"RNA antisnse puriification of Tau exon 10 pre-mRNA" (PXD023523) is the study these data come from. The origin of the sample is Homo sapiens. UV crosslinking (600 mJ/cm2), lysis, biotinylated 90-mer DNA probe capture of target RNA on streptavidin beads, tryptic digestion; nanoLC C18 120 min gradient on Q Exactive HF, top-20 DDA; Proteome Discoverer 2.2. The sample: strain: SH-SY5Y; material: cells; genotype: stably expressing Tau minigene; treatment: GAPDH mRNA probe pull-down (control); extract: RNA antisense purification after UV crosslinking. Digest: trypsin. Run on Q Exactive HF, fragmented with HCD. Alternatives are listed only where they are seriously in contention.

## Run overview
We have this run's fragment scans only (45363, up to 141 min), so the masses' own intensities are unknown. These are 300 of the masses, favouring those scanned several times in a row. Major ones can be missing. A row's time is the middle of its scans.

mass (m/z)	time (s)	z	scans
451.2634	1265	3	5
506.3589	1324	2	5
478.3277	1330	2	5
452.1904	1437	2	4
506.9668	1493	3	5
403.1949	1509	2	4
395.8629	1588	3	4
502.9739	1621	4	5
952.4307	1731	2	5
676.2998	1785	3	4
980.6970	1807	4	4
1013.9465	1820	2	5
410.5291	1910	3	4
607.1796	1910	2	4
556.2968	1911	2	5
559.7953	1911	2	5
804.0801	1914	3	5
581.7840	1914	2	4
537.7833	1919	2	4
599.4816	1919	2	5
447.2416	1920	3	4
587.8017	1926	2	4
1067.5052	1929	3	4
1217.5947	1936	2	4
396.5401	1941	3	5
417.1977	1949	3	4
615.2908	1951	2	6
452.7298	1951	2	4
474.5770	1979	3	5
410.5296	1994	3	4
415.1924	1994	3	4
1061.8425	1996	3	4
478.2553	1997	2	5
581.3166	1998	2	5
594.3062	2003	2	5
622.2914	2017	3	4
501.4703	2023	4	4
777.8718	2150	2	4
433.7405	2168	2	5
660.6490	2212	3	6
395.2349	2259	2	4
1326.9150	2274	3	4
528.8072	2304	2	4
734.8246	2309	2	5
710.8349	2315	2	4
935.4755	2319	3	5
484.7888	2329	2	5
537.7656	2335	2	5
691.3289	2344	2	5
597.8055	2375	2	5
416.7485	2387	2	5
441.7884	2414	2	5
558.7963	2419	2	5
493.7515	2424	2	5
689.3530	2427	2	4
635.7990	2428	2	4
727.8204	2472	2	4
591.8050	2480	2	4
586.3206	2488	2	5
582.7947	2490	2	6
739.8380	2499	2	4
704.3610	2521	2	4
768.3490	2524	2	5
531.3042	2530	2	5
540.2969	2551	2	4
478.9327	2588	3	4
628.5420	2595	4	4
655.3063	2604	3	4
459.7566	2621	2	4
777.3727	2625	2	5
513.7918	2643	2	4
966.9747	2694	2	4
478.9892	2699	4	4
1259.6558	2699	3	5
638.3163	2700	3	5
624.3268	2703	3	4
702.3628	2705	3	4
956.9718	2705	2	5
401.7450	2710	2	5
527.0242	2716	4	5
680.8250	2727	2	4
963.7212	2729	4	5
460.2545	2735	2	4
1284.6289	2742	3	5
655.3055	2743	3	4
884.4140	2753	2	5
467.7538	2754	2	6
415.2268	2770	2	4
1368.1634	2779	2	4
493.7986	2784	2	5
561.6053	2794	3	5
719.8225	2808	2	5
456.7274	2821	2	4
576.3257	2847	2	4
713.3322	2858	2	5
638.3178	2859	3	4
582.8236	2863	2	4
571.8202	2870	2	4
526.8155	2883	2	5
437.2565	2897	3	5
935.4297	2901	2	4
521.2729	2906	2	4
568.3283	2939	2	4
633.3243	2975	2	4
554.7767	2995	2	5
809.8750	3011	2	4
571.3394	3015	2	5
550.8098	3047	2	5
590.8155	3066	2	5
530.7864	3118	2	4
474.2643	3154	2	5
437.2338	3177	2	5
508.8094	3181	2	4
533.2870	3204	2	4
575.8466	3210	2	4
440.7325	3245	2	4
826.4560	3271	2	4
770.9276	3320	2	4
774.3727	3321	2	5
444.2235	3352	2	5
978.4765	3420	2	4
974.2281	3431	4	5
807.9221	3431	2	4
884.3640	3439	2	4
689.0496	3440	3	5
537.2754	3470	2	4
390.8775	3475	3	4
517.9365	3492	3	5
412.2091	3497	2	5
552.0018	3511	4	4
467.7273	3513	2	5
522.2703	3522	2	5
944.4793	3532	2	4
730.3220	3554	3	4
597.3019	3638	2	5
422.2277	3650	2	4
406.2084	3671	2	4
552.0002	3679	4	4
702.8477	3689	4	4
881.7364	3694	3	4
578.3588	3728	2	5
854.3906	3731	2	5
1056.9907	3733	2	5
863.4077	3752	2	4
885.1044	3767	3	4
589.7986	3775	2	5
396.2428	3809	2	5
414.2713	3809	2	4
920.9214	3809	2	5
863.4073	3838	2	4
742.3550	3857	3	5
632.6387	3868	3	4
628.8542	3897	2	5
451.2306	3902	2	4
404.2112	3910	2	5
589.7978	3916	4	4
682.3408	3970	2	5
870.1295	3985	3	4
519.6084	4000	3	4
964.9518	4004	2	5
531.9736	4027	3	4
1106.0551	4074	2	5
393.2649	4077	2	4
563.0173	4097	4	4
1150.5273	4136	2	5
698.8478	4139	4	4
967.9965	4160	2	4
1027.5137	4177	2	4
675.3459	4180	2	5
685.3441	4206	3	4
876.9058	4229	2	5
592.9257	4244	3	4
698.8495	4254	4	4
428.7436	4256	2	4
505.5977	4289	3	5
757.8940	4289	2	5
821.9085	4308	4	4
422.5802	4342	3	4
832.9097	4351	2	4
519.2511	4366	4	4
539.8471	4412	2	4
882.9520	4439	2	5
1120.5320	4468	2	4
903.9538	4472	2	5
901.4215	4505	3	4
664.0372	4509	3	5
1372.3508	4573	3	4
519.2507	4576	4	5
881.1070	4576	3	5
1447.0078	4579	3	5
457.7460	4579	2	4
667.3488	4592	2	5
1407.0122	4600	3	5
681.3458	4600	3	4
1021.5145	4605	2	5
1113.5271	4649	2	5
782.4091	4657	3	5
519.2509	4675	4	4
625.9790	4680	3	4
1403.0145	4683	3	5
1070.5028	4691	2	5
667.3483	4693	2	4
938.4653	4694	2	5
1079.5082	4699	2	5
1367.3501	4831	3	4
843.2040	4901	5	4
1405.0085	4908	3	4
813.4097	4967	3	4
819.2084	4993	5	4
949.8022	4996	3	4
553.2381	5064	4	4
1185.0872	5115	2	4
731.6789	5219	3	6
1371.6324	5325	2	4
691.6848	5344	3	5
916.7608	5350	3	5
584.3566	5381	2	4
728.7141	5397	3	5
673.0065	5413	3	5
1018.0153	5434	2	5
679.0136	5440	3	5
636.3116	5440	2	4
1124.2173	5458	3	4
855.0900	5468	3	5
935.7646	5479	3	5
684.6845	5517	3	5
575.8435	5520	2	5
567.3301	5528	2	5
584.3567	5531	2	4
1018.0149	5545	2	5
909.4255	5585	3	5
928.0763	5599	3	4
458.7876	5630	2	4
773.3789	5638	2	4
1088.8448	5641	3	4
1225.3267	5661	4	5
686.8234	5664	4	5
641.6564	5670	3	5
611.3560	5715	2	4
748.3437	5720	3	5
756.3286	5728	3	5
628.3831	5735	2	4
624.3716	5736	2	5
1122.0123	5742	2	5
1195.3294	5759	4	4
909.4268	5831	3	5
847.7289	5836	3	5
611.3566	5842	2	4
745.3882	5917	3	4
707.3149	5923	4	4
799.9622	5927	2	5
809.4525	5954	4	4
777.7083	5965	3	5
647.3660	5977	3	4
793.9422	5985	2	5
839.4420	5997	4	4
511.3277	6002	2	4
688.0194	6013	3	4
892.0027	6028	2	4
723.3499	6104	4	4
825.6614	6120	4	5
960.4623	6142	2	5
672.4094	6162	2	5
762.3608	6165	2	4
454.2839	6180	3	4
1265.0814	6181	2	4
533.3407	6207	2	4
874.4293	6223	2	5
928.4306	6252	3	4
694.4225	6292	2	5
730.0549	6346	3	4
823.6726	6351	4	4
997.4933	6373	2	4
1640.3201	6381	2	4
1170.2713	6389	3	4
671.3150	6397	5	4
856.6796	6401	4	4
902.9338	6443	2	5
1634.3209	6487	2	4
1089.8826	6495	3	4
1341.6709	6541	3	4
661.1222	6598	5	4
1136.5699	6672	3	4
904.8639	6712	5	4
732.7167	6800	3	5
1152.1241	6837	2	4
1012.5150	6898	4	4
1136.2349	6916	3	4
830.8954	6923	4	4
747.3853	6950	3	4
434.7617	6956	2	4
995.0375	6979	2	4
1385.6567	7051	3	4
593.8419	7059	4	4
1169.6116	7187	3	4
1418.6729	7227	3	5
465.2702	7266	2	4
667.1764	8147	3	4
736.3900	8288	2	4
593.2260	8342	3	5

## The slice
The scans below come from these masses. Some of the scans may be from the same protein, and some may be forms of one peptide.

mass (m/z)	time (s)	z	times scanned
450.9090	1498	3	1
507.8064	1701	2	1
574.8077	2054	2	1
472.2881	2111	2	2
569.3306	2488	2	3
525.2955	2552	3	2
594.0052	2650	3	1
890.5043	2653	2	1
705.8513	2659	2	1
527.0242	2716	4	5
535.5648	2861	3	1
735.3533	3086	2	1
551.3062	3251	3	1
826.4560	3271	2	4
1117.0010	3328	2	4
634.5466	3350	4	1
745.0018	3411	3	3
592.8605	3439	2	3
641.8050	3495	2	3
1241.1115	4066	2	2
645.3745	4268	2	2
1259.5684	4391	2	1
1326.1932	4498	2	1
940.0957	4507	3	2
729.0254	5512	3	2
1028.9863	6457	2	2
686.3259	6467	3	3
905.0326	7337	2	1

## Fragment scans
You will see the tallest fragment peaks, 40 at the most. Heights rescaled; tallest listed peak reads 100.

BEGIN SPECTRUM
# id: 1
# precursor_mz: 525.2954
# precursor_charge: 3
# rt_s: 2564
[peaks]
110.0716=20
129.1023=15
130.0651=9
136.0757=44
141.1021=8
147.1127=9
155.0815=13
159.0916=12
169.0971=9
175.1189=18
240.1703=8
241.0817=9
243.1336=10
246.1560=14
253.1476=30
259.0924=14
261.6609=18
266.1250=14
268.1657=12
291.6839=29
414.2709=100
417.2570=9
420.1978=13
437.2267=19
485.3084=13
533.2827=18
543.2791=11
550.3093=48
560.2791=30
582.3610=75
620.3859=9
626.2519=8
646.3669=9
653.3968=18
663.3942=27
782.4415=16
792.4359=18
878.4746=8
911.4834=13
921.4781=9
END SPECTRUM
Top hit: HQK(carb)IIEEAPAPGIK [high, 90%]
Source protein: Methylcrotonoyl-CoA carboxylase subunit alpha, mitochondrial (MCCC1, Q96RQ3)
Peaks accounted for: 110.0716 imm H; 129.1023 y1-H2O; 141.1021 int(AP-CO); 147.1127 y1; 155.0815 int(PG); 169.0971 int(AP); 241.0817 int(EE-H2O); 243.1336 int(IE); 259.0924 int(EE); 266.1250 b2; 268.1657 int(PGI); 291.6839 y6^2; 414.2709 y4; 420.1978 b3-NH3; 437.2267 b3; 485.3084 y5; 533.2827 b4-NH3; 550.3093 b4; 582.3610 y6; 646.3669 b5-NH3; 653.3968 y7; 663.3942 b5; 782.4415 y8; 792.4359 b6; 911.4834 y9; 921.4781 b7

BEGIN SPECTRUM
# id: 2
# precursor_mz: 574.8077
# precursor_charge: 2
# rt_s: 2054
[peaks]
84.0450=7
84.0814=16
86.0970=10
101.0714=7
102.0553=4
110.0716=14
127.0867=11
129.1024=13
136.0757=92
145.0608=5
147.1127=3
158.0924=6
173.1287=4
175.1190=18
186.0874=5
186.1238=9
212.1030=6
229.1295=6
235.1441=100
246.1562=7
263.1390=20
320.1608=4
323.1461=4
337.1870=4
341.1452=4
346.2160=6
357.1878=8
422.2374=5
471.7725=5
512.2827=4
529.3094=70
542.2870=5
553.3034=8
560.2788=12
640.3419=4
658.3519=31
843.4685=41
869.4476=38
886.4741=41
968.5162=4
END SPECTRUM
Top hit: YVGK(carb)EPSGLR [high, 90%]
Source protein: Glutaminase kidney isoform, mitochondrial (GLS, O94925)
Peaks accounted for: 84.0450 imm E-H2O; 86.0970 imm L/I; 102.0553 imm E; 136.0757 imm Y; 145.0608 int(SG); 158.0924 y1-NH3; 175.1190 y1; 229.1295 int(GK(carb)); 235.1441 a2; 263.1390 b2; 320.1608 b3; 512.2827 y5-NH3; 529.3094 y5; 640.3419 y6-H2O; 658.3519 y6; 869.4476 y8-NH3; 886.4741 y8; 968.5162 y9-NH3

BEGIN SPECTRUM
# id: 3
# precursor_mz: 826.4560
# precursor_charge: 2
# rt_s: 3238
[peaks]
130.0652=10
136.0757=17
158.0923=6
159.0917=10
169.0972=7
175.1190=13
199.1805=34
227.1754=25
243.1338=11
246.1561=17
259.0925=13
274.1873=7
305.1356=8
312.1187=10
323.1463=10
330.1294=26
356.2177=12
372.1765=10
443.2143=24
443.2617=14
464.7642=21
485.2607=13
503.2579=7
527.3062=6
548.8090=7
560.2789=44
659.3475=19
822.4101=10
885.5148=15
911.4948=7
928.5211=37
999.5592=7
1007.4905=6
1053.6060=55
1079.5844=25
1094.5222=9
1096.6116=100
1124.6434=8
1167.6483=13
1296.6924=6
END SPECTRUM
Top hit: IIEEAPAPGIK(carb)SEVR [moderate, 80%]
Source protein: Methylcrotonoyl-CoA carboxylase subunit alpha, mitochondrial (MCCC1, Q96RQ3), if the peptide is right
Peaks accounted for: 158.0923 y1-NH3; 169.0972 int(AP); 175.1190 y1; 199.1805 a2; 227.1754 b2; 243.1338 int(IE); 259.0925 int(EE); 274.1873 y2; 312.1187 int(EEA-H2O); 330.1294 int(EEA); 356.2177 b3; 372.1765 int(IEE); 443.2143 int(IEEA); 464.7642 y8^2; 485.2607 b4; 548.8090 y10^2; 911.4948 y8-NH3; 928.5211 y8; 999.5592 y9; 1079.5844 y10-NH3; 1096.6116 y10; 1167.6483 y11; 1296.6924 y12

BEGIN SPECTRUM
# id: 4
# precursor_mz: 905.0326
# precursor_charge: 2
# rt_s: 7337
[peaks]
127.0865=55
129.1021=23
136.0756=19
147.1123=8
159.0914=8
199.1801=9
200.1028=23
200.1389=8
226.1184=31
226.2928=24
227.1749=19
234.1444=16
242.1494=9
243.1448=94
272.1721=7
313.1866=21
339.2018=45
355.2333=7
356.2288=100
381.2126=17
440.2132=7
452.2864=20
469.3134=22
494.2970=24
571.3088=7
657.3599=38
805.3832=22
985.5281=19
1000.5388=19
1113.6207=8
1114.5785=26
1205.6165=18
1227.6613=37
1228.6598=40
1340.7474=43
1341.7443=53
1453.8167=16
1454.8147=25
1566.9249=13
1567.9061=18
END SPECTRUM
Top hit: AK(carb)LIILENTIYLFSK [high, 90%]
Source protein: Methylcrotonoyl-CoA carboxylase subunit alpha, mitochondrial (MCCC1, Q96RQ3)
Peaks accounted for: 129.1021 y1-H2O; 136.0756 imm Y; 147.1123 y1; 199.1801 int(LI-CO); 226.1184 b2-NH3; 227.1749 int(LI); 234.1444 y2; 243.1448 b2; 339.2018 b3-NH3; 356.2288 b3; 381.2126 y3; 452.2864 b4-NH3; 469.3134 b4; 494.2970 y4; 657.3599 y5; 985.5281 y8; 1114.5785 y9; 1227.6613 y10; 1228.6598 y10 13C; 1340.7474 y11; 1341.7443 y11 13C; 1453.8167 y12; 1454.8147 y12 13C; 1566.9249 y13

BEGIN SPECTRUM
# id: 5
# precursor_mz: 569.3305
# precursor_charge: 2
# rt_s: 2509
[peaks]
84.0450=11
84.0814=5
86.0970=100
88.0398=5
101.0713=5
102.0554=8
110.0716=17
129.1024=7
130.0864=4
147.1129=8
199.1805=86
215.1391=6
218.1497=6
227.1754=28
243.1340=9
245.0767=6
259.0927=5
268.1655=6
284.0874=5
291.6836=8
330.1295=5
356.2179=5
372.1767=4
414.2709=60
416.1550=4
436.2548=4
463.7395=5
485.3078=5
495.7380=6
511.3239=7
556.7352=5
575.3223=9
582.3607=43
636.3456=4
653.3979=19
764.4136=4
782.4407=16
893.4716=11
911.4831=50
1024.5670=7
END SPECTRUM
Relative to scan 1, this peptide measures about 436.22 Da lighter. Shared peaks include that scan's y1, y4, y5, y6, y6^2, y7, y8 and y9. Moved by the same mass: that scan's b5 to 227.1754 (b2 here), b6 to 356.2179 (b3 here).
Top hit: IIEEAPAPGIK [very high, 99%]
Source protein: Methylcrotonoyl-CoA carboxylase subunit alpha, mitochondrial (MCCC1, Q96RQ3)
Peaks accounted for: 84.0450 imm E-H2O; 84.0814 imm K-NH3; 86.0970 imm L/I; 102.0554 imm E; 129.1024 y1-H2O; 130.0864 y1-NH3; 147.1129 y1; 199.1805 a2; 215.1391 int(IE-CO); 227.1754 b2; 243.1340 int(IE); 259.0927 int(EE); 268.1655 int(PGI); 291.6836 y6^2; 330.1295 int(EEA); 356.2179 b3; 372.1767 int(IEE); 414.2709 y4; 436.2548 int(PAPGI); 485.3078 y5; 582.3607 y6; 653.3979 y7; 782.4407 y8; 893.4716 y9-H2O; 911.4831 y9; 1024.5670 y10

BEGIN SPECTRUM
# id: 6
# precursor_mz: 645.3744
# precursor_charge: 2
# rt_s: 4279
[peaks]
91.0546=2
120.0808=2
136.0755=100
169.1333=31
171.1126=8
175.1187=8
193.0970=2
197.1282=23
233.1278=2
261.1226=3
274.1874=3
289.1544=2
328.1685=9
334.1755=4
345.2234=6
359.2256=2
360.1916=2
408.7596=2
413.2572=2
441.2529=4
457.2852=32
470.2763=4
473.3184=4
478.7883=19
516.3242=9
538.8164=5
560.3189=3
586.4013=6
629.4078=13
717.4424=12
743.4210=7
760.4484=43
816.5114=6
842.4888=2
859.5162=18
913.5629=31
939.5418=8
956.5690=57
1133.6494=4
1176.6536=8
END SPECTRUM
Top hit: unassigned

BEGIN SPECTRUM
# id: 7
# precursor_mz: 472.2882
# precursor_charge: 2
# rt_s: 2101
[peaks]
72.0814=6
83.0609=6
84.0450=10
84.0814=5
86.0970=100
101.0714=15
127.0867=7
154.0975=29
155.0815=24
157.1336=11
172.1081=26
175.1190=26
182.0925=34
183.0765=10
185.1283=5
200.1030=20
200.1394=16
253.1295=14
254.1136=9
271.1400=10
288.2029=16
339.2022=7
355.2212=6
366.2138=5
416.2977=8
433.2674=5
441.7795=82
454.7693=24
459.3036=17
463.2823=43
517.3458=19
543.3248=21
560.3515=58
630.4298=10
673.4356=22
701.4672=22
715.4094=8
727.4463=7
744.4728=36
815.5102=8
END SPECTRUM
Top hit: QAALTK(carb)LR [high, 90%]
Source protein: Methylcrotonoyl-CoA carboxylase subunit alpha, mitochondrial (MCCC1, Q96RQ3)
Peaks accounted for: 84.0450 imm Q-NH3; 86.0970 imm L/I; 101.0714 a1; 157.1336 int(AL-CO); 172.1081 a2; 175.1190 y1; 182.0925 b2-H2O; 183.0765 b2-NH3; 185.1283 int(AL); 200.1030 b2; 253.1295 b3-H2O; 254.1136 b3-NH3; 271.1400 b3; 288.2029 y2; 366.2138 b4-H2O; 459.3036 y3; 463.2823 p-H2O^2; 543.3248 y4-NH3; 560.3515 y4; 673.4356 y5; 727.4463 y6-NH3; 744.4728 y6; 815.5102 y7

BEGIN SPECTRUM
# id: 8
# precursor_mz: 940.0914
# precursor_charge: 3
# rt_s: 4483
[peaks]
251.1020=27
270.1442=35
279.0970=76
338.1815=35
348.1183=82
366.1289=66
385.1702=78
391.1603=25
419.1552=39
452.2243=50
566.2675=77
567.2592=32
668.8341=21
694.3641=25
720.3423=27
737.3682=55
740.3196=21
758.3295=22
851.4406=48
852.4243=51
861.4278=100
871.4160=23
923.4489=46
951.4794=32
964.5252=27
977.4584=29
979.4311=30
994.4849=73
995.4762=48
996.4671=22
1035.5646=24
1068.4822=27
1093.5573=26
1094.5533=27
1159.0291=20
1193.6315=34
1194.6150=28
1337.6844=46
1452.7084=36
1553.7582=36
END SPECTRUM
Top hit: none found

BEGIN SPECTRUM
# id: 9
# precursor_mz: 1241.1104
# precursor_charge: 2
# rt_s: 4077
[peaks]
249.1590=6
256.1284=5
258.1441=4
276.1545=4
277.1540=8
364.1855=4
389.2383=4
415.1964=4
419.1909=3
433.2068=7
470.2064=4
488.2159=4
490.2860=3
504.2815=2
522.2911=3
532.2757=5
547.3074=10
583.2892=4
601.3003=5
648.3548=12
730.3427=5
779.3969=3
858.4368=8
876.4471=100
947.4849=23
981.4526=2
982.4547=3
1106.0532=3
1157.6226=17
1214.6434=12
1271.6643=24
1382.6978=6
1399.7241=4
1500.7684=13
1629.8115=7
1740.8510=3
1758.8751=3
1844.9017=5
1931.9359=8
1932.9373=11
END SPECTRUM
Top hit: YLSSVSSQETQGGPLAPMTGTIEK [very high, 99%]
Source protein: Methylcrotonoyl-CoA carboxylase subunit alpha, mitochondrial (MCCC1, Q96RQ3)
Peaks accounted for: 249.1590 a2; 258.1441 y2-H2O; 276.1545 y2; 277.1540 b2; 364.1855 b3; 389.2383 y3; 433.2068 b4-H2O; 488.2159 int(PMTGT); 490.2860 y4; 532.2757 b5-H2O; 547.3074 y5; 601.3003 int(PMTGTI); 648.3548 y6; 779.3969 y7; 858.4368 y8-H2O; 876.4471 y8; 947.4849 y9; 981.4526 b9; 1157.6226 y11; 1214.6434 y12; 1271.6643 y13; 1382.6978 y14-NH3; 1399.7241 y14; 1500.7684 y15; 1629.8115 y16; 1740.8510 y17-NH3; 1844.9017 y18; 1931.9359 y19; 1932.9373 y19 13C

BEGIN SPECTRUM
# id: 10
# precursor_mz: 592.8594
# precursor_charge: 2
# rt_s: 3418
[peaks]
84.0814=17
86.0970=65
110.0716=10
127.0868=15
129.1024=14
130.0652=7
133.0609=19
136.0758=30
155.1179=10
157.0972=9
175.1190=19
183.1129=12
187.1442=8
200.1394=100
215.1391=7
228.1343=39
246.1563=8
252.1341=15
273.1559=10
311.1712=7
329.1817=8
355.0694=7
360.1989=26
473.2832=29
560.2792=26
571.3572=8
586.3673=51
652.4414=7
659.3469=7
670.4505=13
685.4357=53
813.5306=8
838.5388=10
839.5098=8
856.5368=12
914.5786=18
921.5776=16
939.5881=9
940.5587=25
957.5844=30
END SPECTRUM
Top hit: NITK(carb)VLIANR [high, 90%]
Source protein: Methylcrotonoyl-CoA carboxylase subunit alpha, mitochondrial (MCCC1, Q96RQ3)
Peaks accounted for: 86.0970 imm L/I; 175.1190 y1; 187.1442 int(IT-CO); 200.1394 a2; 215.1391 int(IT); 228.1343 b2; 273.1559 int(TK(carb)); 311.1712 b3-H2O; 329.1817 b3; 360.1989 y3; 473.2832 y4; 586.3673 y5; 685.4357 y6; 839.5098 y7-NH3; 856.5368 y7; 940.5587 y8-NH3; 957.5844 y8

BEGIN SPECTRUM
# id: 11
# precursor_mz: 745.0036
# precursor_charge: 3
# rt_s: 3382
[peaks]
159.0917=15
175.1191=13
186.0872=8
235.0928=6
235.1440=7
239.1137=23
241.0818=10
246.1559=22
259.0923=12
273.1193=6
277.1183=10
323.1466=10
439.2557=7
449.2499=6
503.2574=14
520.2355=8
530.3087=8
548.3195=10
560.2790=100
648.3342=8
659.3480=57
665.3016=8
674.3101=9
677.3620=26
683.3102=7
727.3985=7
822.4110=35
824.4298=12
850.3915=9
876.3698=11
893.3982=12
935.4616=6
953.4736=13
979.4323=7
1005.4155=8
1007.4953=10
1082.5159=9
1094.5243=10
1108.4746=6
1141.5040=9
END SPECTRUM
Top hit: no reliable match

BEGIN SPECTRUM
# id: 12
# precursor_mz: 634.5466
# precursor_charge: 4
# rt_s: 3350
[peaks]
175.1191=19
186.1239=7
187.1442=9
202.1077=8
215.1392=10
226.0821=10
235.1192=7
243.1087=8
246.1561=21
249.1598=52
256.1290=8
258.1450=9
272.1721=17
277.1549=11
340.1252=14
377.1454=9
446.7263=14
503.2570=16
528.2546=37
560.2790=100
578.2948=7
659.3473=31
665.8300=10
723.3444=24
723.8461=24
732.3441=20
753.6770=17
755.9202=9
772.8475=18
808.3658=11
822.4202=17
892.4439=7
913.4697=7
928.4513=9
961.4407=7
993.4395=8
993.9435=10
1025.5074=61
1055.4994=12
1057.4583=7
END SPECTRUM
Top hit: YLSSVSSQETQGGPLAPM(ox)TGTIEK and a calcium ion in place of two protons (+37.947 Da), position not fixed by the fragments [low, 40%]
Source protein: Methylcrotonoyl-CoA carboxylase subunit alpha, mitochondrial (MCCC1, Q96RQ3), if the peptide is right
Peaks accounted for: 249.1598 a2; 258.1450 y2-H2O; 277.1549 b2; 446.7263 y8^2; 892.4439 y8; 961.4407 y19-CH4SO^2; 993.4395 y19^2; 993.9435 y19^2 13C

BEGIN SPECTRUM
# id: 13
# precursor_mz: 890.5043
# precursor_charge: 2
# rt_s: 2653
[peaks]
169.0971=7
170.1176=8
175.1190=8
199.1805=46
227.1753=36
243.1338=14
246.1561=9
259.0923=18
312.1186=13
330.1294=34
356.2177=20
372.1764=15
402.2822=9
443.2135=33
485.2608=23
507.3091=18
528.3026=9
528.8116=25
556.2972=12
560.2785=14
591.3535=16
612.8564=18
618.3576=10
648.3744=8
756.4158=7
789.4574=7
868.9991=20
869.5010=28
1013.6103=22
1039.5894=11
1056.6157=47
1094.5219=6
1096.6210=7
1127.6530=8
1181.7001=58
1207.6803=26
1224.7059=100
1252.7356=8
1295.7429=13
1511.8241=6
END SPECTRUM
Against scan 5, this peptide measures about 642.35 Da heavier. The peaks in common include that scan's b2 and b3. Moved by the same mass, divided by the ion's charge: that scan's y1 to 789.4574 (y6 here), y4 to 1056.6157 (y9 here), y5 to 1127.6530 (y10 here), y6 to 1224.7059 (y11 here), y6^2 to 612.8564 (y11^2 here).
Top hit: IIEEAPAPGIK(carb)SEVRK [high, 90%]
Source protein: Methylcrotonoyl-CoA carboxylase subunit alpha, mitochondrial (MCCC1, Q96RQ3)
Peaks accounted for: 169.0971 int(AP); 199.1805 a2; 227.1753 b2; 243.1338 int(IE); 259.0923 int(EE); 312.1186 int(EEA-H2O); 330.1294 int(EEA); 356.2177 b3; 372.1764 int(IEE); 402.2822 y3; 443.2135 int(IEEA); 485.2608 b4; 528.3026 a5; 528.8116 y9^2; 556.2972 b5; 612.8564 y11^2; 618.3576 y5; 648.3744 y12^2; 789.4574 y6; 1039.5894 y9-NH3; 1056.6157 y9; 1127.6530 y10; 1207.6803 y11-NH3; 1224.7059 y11; 1295.7429 y12

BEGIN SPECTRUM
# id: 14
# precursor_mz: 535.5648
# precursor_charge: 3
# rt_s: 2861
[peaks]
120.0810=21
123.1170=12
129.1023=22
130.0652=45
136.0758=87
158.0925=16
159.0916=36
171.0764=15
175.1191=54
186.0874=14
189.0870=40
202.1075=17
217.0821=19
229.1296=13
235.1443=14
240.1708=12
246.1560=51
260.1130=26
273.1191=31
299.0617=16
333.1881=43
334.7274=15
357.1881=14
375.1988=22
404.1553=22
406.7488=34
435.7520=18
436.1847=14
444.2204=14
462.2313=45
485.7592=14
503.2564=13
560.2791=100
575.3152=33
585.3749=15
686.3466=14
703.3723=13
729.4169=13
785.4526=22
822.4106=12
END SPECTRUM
Top hit: SEQEFQEQLESAR + an aluminium ion in place of three protons (+23.958 Da) (site open) [high, 90%]
Source protein: Methylcrotonoyl-CoA carboxylase subunit alpha, mitochondrial (MCCC1, Q96RQ3)
Peaks accounted for: 120.0810 imm F; 158.0925 y1-NH3; 175.1191 y1; 189.0870 a2; 217.0821 b2; 229.1296 y2-NH3; 246.1560 y2; 333.1881 y3; 444.2204 y4-H2O; 462.2313 y4; 575.3152 y5; 686.3466 y6-NH3; 703.3723 y6

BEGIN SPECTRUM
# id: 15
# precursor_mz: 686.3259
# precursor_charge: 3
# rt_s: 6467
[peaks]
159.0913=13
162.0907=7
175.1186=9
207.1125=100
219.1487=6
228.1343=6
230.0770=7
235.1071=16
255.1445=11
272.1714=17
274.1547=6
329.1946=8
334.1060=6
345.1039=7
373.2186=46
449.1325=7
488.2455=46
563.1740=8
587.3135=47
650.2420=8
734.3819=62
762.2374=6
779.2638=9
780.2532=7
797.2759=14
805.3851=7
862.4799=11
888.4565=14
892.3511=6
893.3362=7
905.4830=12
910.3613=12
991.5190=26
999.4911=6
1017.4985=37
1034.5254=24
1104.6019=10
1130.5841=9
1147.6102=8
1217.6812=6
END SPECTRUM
Top hit: SFNDDAM(ox)LIEK(carb)FVDTPR [high, 90%]
Source protein: Methylcrotonoyl-CoA carboxylase subunit alpha, mitochondrial (MCCC1, Q96RQ3)
Peaks accounted for: 175.1186 y1; 207.1125 a2; 230.0770 int(ND); 235.1071 b2; 255.1445 y2-NH3; 272.1714 y2; 334.1060 int(DAM(ox)); 345.1039 int(NDD); 373.2186 y3; 449.1325 int(DDAM(ox)); 488.2455 y4; 587.3135 y5; 650.2420 b6; 734.3819 y6; 779.2638 b7-H2O; 780.2532 b7-NH3; 797.2759 b7; 888.4565 y7-NH3; 892.3511 b8-H2O; 893.3362 b8-NH3; 905.4830 y7; 910.3613 b8; 1017.4985 y8-NH3; 1034.5254 y8; 1130.5841 y9-NH3; 1147.6102 y9

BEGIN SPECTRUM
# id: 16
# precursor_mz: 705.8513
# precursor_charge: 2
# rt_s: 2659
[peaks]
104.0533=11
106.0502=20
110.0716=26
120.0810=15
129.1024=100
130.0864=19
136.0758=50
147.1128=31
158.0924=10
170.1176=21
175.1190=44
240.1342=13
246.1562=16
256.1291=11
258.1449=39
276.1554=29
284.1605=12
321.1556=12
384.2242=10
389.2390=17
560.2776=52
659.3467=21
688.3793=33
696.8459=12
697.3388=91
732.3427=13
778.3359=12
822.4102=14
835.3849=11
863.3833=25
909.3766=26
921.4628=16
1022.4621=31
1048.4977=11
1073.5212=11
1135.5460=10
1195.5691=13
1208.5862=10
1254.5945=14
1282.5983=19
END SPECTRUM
Top hit: KSFNDDAMLIEK [very high, 99%]
Source protein: Methylcrotonoyl-CoA carboxylase subunit alpha, mitochondrial (MCCC1, Q96RQ3)
Peaks accounted for: 104.0533 imm M; 120.0810 imm F; 129.1024 y1-H2O; 130.0864 y1-NH3; 147.1128 y1; 258.1449 y2-H2O; 276.1554 y2; 389.2390 y3; 696.8459 p-H2O^2; 697.3388 p-NH3^2; 778.3359 b7; 909.3766 b8; 1022.4621 b9; 1048.4977 y9; 1135.5460 b10; 1195.5691 y10; 1282.5983 y11

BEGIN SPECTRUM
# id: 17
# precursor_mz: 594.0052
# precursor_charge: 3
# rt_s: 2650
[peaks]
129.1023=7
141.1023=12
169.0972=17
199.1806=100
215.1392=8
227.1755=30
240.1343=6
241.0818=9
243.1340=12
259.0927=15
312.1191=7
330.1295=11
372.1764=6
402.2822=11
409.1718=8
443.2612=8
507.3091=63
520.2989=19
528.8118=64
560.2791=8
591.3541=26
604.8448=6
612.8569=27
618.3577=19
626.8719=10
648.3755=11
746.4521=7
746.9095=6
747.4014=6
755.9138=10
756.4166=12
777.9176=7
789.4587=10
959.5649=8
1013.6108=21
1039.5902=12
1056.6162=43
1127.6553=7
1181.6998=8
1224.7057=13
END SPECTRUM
The same neutral mass as scan 13, in a different charge state and at about the same time. Shared peaks include scan 13's y5, y6, y9, y9^2, y10, y11, y11^2 and y12^2.
Top hit: IIEEAPAPGIK(carb)SEVRK [high, 90%]
Source protein: Methylcrotonoyl-CoA carboxylase subunit alpha, mitochondrial (MCCC1, Q96RQ3)
Peaks accounted for: 129.1023 y1-H2O; 141.1023 int(AP-CO); 169.0972 int(AP); 199.1806 a2; 215.1392 int(IE-CO); 227.1755 b2; 240.1343 int(APA); 241.0818 int(EE-H2O); 243.1340 int(IE); 259.0927 int(EE); 312.1191 int(EEA-H2O); 330.1295 int(EEA); 372.1764 int(IEE); 402.2822 y3; 443.2612 y7-NH3^2; 520.2989 y9-NH3^2; 528.8118 y9^2; 612.8569 y11^2; 618.3577 y5; 648.3755 y12^2; 789.4587 y6; 959.5649 y8; 1039.5902 y9-NH3; 1056.6162 y9; 1127.6553 y10; 1224.7057 y11

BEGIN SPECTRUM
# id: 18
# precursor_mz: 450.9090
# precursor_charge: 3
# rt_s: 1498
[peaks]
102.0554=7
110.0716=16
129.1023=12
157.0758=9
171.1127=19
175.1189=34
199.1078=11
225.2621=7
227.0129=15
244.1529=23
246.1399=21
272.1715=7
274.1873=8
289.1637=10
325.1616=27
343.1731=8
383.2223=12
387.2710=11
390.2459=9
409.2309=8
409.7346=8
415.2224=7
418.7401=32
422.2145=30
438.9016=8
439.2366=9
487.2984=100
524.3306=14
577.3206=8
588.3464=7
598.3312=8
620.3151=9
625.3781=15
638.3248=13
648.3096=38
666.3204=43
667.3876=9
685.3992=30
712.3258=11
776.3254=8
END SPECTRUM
Top hit: no confident match

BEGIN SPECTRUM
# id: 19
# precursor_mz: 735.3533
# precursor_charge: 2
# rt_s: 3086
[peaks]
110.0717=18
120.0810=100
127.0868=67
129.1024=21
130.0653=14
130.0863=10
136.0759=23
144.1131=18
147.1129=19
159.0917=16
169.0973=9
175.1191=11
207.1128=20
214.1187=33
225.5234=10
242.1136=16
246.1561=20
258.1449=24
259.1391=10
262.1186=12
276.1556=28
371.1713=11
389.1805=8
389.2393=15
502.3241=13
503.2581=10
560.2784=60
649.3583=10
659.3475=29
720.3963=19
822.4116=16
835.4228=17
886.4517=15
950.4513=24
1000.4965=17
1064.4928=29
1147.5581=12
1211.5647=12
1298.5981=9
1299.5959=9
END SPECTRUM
Against scan 16, the neutral mass is about 59.00 Da heavier. Shared peaks include scan 16's y1, y2 and y3.
Top hit: K(carb)SFNDDAM(ox)LIEK [moderate, 80%]; or (carb)-KSFNDDAM(ox)LIEK [very low, 10%]
Source protein: Methylcrotonoyl-CoA carboxylase subunit alpha, mitochondrial (MCCC1, Q96RQ3)
Peaks accounted for, taking the likeliest candidate: 120.0810 imm F; 129.1024 y1-H2O; 130.0863 y1-NH3; 144.1131 a1; 147.1129 y1; 242.1136 b2-NH3; 258.1449 y2-H2O; 259.1391 b2; 262.1186 int(FN); 276.1556 y2; 389.1805 b3-NH3; 389.2393 y3; 502.3241 y4; 649.3583 y5; 720.3963 y6; 835.4228 y7; 886.4517 y8-CH4SO; 950.4513 y8; 1000.4965 y9-CH4SO; 1064.4928 y9; 1147.5581 y10-CH4SO; 1211.5647 y10; 1298.5981 y11; 1299.5959 y11 13C

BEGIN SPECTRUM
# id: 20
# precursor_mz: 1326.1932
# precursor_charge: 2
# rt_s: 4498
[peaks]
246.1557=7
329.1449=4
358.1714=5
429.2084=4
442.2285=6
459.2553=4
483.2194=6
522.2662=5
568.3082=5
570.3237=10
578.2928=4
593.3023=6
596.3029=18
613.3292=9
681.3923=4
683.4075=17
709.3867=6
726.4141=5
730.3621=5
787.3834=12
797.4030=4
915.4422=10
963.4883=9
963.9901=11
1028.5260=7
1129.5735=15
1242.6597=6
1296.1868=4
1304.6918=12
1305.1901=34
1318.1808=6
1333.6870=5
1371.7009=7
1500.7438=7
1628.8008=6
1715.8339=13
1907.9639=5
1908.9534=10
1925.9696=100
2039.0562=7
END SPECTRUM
Top hit: IAAGEK(carb)IPLSQEEITLQGHAFEAR [high, 90%]
Source protein: Methylcrotonoyl-CoA carboxylase subunit alpha, mitochondrial (MCCC1, Q96RQ3)
Peaks accounted for: 246.1557 y2; 329.1449 int(AAGE); 358.1714 y3-NH3; 429.2084 int(AGEK(carb)); 442.2285 b5; 522.2662 y4; 593.3023 y5; 596.3029 b6-NH3; 613.3292 b6; 709.3867 b7-NH3; 726.4141 b7; 730.3621 y6; 787.3834 y7; 915.4422 y8; 963.4883 y17^2; 963.9901 y17^2 13C; 1028.5260 y9; 1129.5735 y10; 1242.6597 y11; 1371.7009 y12; 1500.7438 y13; 1628.8008 y14; 1715.8339 y15; 1907.9639 y17-H2O; 1908.9534 y17-NH3; 1925.9696 y17; 2039.0562 y18

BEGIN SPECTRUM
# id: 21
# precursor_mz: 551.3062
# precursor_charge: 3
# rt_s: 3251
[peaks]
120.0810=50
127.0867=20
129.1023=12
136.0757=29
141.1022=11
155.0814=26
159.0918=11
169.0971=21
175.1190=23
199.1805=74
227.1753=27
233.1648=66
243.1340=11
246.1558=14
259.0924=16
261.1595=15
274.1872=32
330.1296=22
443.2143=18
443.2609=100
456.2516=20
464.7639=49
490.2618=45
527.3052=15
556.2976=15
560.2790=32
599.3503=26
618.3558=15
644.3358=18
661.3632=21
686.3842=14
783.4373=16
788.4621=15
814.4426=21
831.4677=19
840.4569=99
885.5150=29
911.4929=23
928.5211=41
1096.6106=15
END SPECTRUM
Against scan 17, the neutral mass is about 128.10 Da lighter. The peaks in common include that scan's b2. Shifted by that mass: scan 17's y3 to 274.1872 (y2 here), y5 to 490.2618 (y4 here), y6 to 661.3632 (y5 here), y8 to 831.4677 (y7 here), y9 to 928.5211 (y8 here).
Top hit: IIEEAPAPGIK(carb)SEVR [high, 90%]
Source protein: Methylcrotonoyl-CoA carboxylase subunit alpha, mitochondrial (MCCC1, Q96RQ3)
Peaks accounted for: 175.1190 y1; 199.1805 a2; 227.1753 b2; 274.1872 y2; 330.1296 int(EEA); 443.2143 int(IEEA); 456.2516 y8-NH3^2; 464.7639 y8^2; 490.2618 y4; 556.2976 b5; 644.3358 y5-NH3; 661.3632 y5; 814.4426 y7-NH3; 831.4677 y7; 911.4929 y8-NH3; 928.5211 y8; 1096.6106 y10

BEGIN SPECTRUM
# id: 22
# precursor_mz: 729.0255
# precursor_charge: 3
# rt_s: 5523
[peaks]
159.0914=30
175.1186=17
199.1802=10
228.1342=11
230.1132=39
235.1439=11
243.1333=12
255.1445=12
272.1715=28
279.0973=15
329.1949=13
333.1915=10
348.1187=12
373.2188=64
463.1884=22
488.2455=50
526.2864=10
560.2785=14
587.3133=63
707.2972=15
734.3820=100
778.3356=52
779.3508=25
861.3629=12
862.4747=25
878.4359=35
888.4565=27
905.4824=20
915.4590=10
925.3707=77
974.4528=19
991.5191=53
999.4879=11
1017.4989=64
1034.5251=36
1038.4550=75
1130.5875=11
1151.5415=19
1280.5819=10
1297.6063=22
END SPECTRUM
Against scan 15, this peptide measures about 128.10 Da heavier. The peaks in common include that scan's y1, y2, y3, y4, y5, y6, y7 and y8. Shifted by that mass: scan 15's b6 to 778.3356 (b7 here), b7 to 925.3707 (b8 here), b8 to 1038.4550 (b9 here).
Top hit: KSFNDDAM(ox)LIEK(carb)FVDTPR [high, 90%]
Source protein: Methylcrotonoyl-CoA carboxylase subunit alpha, mitochondrial (MCCC1, Q96RQ3)
Peaks accounted for: 175.1186 y1; 243.1333 int(IE); 255.1445 y2-NH3; 272.1715 y2; 373.2188 y3; 463.1884 b8^2; 488.2455 y4; 587.3133 y5; 707.2972 b6; 734.3820 y6; 778.3356 b7; 888.4565 y7-NH3; 905.4824 y7; 925.3707 b8; 974.4528 b9-CH4SO; 1017.4989 y8-NH3; 1034.5251 y8; 1038.4550 b9; 1130.5875 y9-NH3; 1151.5415 b10; 1280.5819 b11

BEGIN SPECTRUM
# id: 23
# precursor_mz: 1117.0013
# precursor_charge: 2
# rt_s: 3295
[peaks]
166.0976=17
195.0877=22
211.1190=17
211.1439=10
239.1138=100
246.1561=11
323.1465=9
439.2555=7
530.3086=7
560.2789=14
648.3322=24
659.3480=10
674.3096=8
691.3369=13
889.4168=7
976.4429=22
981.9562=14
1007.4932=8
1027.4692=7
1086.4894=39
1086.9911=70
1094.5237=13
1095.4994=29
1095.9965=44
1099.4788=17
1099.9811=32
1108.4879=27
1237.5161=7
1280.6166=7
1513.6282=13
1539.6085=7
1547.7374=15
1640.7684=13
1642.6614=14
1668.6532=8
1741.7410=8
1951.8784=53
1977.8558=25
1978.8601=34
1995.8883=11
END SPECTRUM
Top hit: no reliable match

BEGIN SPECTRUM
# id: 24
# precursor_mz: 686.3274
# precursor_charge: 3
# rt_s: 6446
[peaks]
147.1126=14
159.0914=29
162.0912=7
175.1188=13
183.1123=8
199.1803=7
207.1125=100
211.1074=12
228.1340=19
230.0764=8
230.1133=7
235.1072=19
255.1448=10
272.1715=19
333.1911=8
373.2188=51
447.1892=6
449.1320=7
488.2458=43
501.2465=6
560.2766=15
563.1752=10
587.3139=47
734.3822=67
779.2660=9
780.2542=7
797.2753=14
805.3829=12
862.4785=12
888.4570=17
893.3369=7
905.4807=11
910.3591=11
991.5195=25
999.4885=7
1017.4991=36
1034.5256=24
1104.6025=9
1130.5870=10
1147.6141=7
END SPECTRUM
The same precursor as scan 15 and at about the same time. The peaks in common include scan 15's y2, y3, y4, y5, y6, y7, y8 and y9.
Top hit: SFNDDAM(ox)LIEK(carb)FVDTPR [high, 90%]
Source protein: Methylcrotonoyl-CoA carboxylase subunit alpha, mitochondrial (MCCC1, Q96RQ3)
Peaks accounted for: 175.1188 y1; 207.1125 a2; 230.0764 int(ND); 235.1072 b2; 255.1448 y2-NH3; 272.1715 y2; 373.2188 y3; 447.1892 int(DAM(ox)L); 449.1320 int(DDAM(ox)); 488.2458 y4; 587.3139 y5; 734.3822 y6; 779.2660 b7-H2O; 780.2542 b7-NH3; 797.2753 b7; 888.4570 y7-NH3; 893.3369 b8-NH3; 905.4807 y7; 910.3591 b8; 1017.4991 y8-NH3; 1034.5256 y8; 1130.5870 y9-NH3; 1147.6141 y9

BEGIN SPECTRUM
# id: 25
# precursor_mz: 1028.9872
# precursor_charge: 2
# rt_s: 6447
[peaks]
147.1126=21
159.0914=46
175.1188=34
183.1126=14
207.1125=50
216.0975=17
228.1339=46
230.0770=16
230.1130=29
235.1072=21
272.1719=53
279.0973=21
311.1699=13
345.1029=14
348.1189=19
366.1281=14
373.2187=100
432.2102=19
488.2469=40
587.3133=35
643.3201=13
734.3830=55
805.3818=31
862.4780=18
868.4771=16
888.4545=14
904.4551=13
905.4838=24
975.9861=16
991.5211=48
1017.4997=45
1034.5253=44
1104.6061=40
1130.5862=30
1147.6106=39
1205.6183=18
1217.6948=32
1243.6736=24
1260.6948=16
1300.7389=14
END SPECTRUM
Same neutral mass as scan 24, in a different charge state and at about the same time. The peaks in common include scan 24's y2, y3, y4, y5, y6, y7, y8 and y9.
Top hit: SFNDDAM(ox)LIEK(carb)FVDTPR [high, 90%]
Source protein: Methylcrotonoyl-CoA carboxylase subunit alpha, mitochondrial (MCCC1, Q96RQ3)
Peaks accounted for: 175.1188 y1; 207.1125 a2; 230.0770 int(ND); 235.1072 b2; 272.1719 y2; 345.1029 int(NDD); 373.2187 y3; 488.2469 y4; 587.3133 y5; 734.3830 y6; 888.4545 y7-NH3; 905.4838 y7; 1017.4997 y8-NH3; 1034.5253 y8; 1130.5862 y9-NH3; 1147.6106 y9; 1243.6736 y10-NH3; 1260.6948 y10

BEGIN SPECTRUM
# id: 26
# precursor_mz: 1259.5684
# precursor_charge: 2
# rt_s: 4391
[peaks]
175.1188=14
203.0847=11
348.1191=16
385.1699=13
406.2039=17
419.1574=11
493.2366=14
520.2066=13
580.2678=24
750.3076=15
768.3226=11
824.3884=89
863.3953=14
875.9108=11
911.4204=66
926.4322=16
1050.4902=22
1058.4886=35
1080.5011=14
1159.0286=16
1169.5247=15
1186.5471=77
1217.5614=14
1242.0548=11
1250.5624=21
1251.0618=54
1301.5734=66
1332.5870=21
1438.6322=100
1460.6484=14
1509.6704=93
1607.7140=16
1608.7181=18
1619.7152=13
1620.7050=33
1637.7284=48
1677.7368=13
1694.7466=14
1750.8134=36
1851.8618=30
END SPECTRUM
Top hit: AMTDTFTLQAHDQFSPFSSSSGR [very high, 99%]
Source protein: Methylcrotonoyl-CoA carboxylase subunit alpha, mitochondrial (MCCC1, Q96RQ3)
Peaks accounted for: 175.1188 y1; 203.0847 b2; 348.1191 int(MTD); 406.2039 y4; 419.1574 b4; 493.2366 y5; 520.2066 b5; 580.2678 y6; 750.3076 b7-H2O; 768.3226 b7; 824.3884 y8; 863.3953 b8-H2O; 875.9108 y16^2; 911.4204 y9; 926.4322 y17^2; 1050.4902 y19^2; 1058.4886 y10; 1080.5011 b10; 1169.5247 y11-NH3; 1186.5471 y11; 1217.5614 b11; 1250.5624 p-H2O^2; 1251.0618 p-NH3^2; 1301.5734 y12; 1332.5870 b12; 1438.6322 y13; 1460.6484 b13; 1509.6704 y14; 1607.7140 b14; 1608.7181 b14 13C; 1619.7152 y15-H2O; 1620.7050 y15-NH3; 1637.7284 y15; 1694.7466 b15; 1750.8134 y16; 1851.8618 y17

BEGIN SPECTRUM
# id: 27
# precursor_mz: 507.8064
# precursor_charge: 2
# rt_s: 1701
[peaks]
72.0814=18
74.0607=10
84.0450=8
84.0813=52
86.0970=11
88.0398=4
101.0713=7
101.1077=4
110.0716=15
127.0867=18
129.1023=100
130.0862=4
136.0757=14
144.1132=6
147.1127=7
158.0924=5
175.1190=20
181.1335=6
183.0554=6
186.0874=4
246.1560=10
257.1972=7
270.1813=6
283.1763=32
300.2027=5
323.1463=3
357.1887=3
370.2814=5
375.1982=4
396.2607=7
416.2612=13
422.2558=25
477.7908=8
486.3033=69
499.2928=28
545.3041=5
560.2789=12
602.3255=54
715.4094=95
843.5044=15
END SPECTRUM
Top hit: K(carb)KLGEAAVR [moderate, 80%]; or (carb)-KKLGEAAVR [very low, 5%]
Source protein: Methylcrotonoyl-CoA carboxylase subunit alpha, mitochondrial (MCCC1, Q96RQ3)
Peaks accounted for, taking the likeliest candidate: 72.0814 imm V; 84.0450 imm E-H2O; 84.0813 imm K-NH3; 86.0970 imm L/I; 101.1077 imm K; 144.1132 a1; 158.0924 y1-NH3; 175.1190 y1; 283.1763 b2-NH3; 300.2027 b2; 396.2607 b3-NH3; 416.2612 y4; 422.2558 y8^2; 499.2928 p-NH3^2; 545.3041 y5; 602.3255 y6; 715.4094 y7; 843.5044 y8

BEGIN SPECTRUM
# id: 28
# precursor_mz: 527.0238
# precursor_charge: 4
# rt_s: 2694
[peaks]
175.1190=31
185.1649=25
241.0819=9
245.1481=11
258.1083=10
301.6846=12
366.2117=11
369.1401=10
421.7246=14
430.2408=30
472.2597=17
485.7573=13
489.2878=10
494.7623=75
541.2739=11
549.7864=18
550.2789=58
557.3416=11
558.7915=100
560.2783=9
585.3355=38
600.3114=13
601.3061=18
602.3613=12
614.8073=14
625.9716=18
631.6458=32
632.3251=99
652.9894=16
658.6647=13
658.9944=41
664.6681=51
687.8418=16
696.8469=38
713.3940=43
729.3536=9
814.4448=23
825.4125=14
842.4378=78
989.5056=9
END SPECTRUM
Top hit: IVRSEQEFQEQLESARR [very high, 99%]
Source protein: Methylcrotonoyl-CoA carboxylase subunit alpha, mitochondrial (MCCC1, Q96RQ3)
Peaks accounted for: 175.1190 y1; 185.1649 a2; 245.1481 y4^2; 258.1083 int(EQ); 366.2117 y6^2; 421.7246 b7^2; 430.2408 y7^2; 472.2597 y4-NH3; 485.7573 y8-H2O^2; 489.2878 y4; 494.7623 y8^2; 549.7864 y9-H2O^2; 550.2789 b9-H2O^2; 557.3416 a5; 558.7915 y9^2; 585.3355 b5; 601.3061 y5-NH3; 614.8073 b10-H2O^2; 631.6458 y15^3; 632.3251 y10^2; 664.6681 y16^3; 687.8418 b11^2; 696.8469 y11^2; 713.3940 b6; 814.4448 a7; 842.4378 b7; 989.5056 b8

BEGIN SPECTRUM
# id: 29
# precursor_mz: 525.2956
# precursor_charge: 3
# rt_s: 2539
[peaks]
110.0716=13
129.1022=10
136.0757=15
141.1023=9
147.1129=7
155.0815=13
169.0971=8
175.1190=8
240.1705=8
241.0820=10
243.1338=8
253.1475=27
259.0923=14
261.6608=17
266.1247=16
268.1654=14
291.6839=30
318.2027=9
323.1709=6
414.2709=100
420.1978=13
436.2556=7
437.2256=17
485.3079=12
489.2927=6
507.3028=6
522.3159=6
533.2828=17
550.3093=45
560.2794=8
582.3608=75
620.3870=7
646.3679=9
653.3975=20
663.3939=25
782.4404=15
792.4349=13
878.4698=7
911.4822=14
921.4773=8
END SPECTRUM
Same precursor as scan 1 and at about the same time. Shared peaks include that scan's y1, y4, y5, y6, y6^2, y7, y8 and y9.
Top hit: HQK(carb)IIEEAPAPGIK [high, 90%]
Source protein: Methylcrotonoyl-CoA carboxylase subunit alpha, mitochondrial (MCCC1, Q96RQ3)
Peaks accounted for: 110.0716 imm H; 129.1022 y1-H2O; 141.1023 int(AP-CO); 147.1129 y1; 155.0815 int(PG); 169.0971 int(AP); 241.0820 int(EE-H2O); 243.1338 int(IE); 259.0923 int(EE); 266.1247 b2; 268.1654 int(PGI); 291.6839 y6^2; 323.1709 int(PAPG); 414.2709 y4; 420.1978 b3-NH3; 436.2556 int(PAPGI); 437.2256 b3; 485.3079 y5; 522.3159 a4; 533.2828 b4-NH3; 550.3093 b4; 582.3608 y6; 646.3679 b5-NH3; 653.3975 y7; 663.3939 b5; 782.4404 y8; 792.4349 b6; 911.4822 y9; 921.4773 b7

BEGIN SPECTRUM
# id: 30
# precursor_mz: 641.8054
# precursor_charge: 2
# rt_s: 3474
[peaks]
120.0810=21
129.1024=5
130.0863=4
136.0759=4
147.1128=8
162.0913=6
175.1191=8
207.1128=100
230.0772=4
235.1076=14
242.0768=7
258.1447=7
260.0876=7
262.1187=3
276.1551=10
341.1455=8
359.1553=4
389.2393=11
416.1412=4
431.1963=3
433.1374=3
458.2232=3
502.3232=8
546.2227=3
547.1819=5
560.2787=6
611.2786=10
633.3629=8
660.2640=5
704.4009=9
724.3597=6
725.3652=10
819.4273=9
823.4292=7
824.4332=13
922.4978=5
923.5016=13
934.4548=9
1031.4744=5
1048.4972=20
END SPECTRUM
Against scan 16, this peptide measures about 128.09 Da lighter. Recurring here: scan 16's y1, y2, y3 and y9.
Top hit: SFNDDAMLIEK [very high, 99%]
Source protein: Methylcrotonoyl-CoA carboxylase subunit alpha, mitochondrial (MCCC1, Q96RQ3)
Peaks accounted for: 120.0810 imm F; 129.1024 y1-H2O; 130.0863 y1-NH3; 147.1128 y1; 207.1128 a2; 230.0772 int(ND); 235.1076 b2; 258.1447 y2-H2O; 262.1187 int(FN); 276.1551 y2; 389.2393 y3; 416.1412 int(NDDA); 431.1963 int(DAML); 433.1374 int(DDAM); 502.3232 y4; 633.3629 y5; 704.4009 y6; 819.4273 y7; 934.4548 y8; 1031.4744 y9-NH3; 1048.4972 y9

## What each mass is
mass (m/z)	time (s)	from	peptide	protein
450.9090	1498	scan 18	unassigned	-
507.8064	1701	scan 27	K(carb)KLGEAAVR (site uncertain)	MCCC1
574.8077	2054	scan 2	YVGK(carb)EPSGLR	GLS
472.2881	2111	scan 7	QAALTK(carb)LR	MCCC1
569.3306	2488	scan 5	IIEEAPAPGIK	MCCC1
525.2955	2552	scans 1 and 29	HQK(carb)IIEEAPAPGIK	MCCC1
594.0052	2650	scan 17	IIEEAPAPGIK(carb)SEVRK	MCCC1
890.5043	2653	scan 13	IIEEAPAPGIK(carb)SEVRK	MCCC1
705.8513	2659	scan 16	KSFNDDAMLIEK	MCCC1
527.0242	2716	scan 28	IVRSEQEFQEQLESARR	MCCC1
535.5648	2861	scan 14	SEQEFQEQLESAR + an aluminium ion in place of three protons (+23.958 Da) (site open)	MCCC1
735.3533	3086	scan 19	K(carb)SFNDDAM(ox)LIEK (site uncertain)	MCCC1
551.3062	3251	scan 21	IIEEAPAPGIK(carb)SEVR	MCCC1
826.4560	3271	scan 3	IIEEAPAPGIK(carb)SEVR (uncertain)	MCCC1, if the peptide is right
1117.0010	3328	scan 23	unassigned	-
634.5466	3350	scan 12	YLSSVSSQETQGGPLAPM(ox)TGTIEK and a calcium ion in place of two protons (+37.947 Da), position not fixed by the fragments (only a guess)	MCCC1, if the peptide is right
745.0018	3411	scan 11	unassigned	-
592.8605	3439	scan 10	NITK(carb)VLIANR	MCCC1
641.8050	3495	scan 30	SFNDDAMLIEK	MCCC1
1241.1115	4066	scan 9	YLSSVSSQETQGGPLAPMTGTIEK	MCCC1
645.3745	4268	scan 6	unassigned	-
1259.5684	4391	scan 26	AMTDTFTLQAHDQFSPFSSSSGR	MCCC1
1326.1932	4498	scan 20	IAAGEK(carb)IPLSQEEITLQGHAFEAR	MCCC1
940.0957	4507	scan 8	unassigned	-
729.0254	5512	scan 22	KSFNDDAM(ox)LIEK(carb)FVDTPR	MCCC1
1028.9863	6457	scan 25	SFNDDAM(ox)LIEK(carb)FVDTPR	MCCC1
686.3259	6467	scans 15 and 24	SFNDDAM(ox)LIEK(carb)FVDTPR	MCCC1
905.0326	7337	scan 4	AK(carb)LIILENTIYLFSK	MCCC1

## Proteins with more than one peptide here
- Scans 1, 4, 5, 7, 9, 10, 13, 14, 15, 16, 17, 19, 20, 21, 22, 24, 25, 26, 27, 28, 29 and 30: 17 peptides of Methylcrotonoyl-CoA carboxylase subunit alpha, mitochondrial (MCCC1, Q96RQ3). These scans cover residues 48-57, 217-233, 237-254, 282-308, 362-385, 445-452, 521-543, 609-623 and 636-659 of its 725 residues. Scans 3 and 12 may belong here too.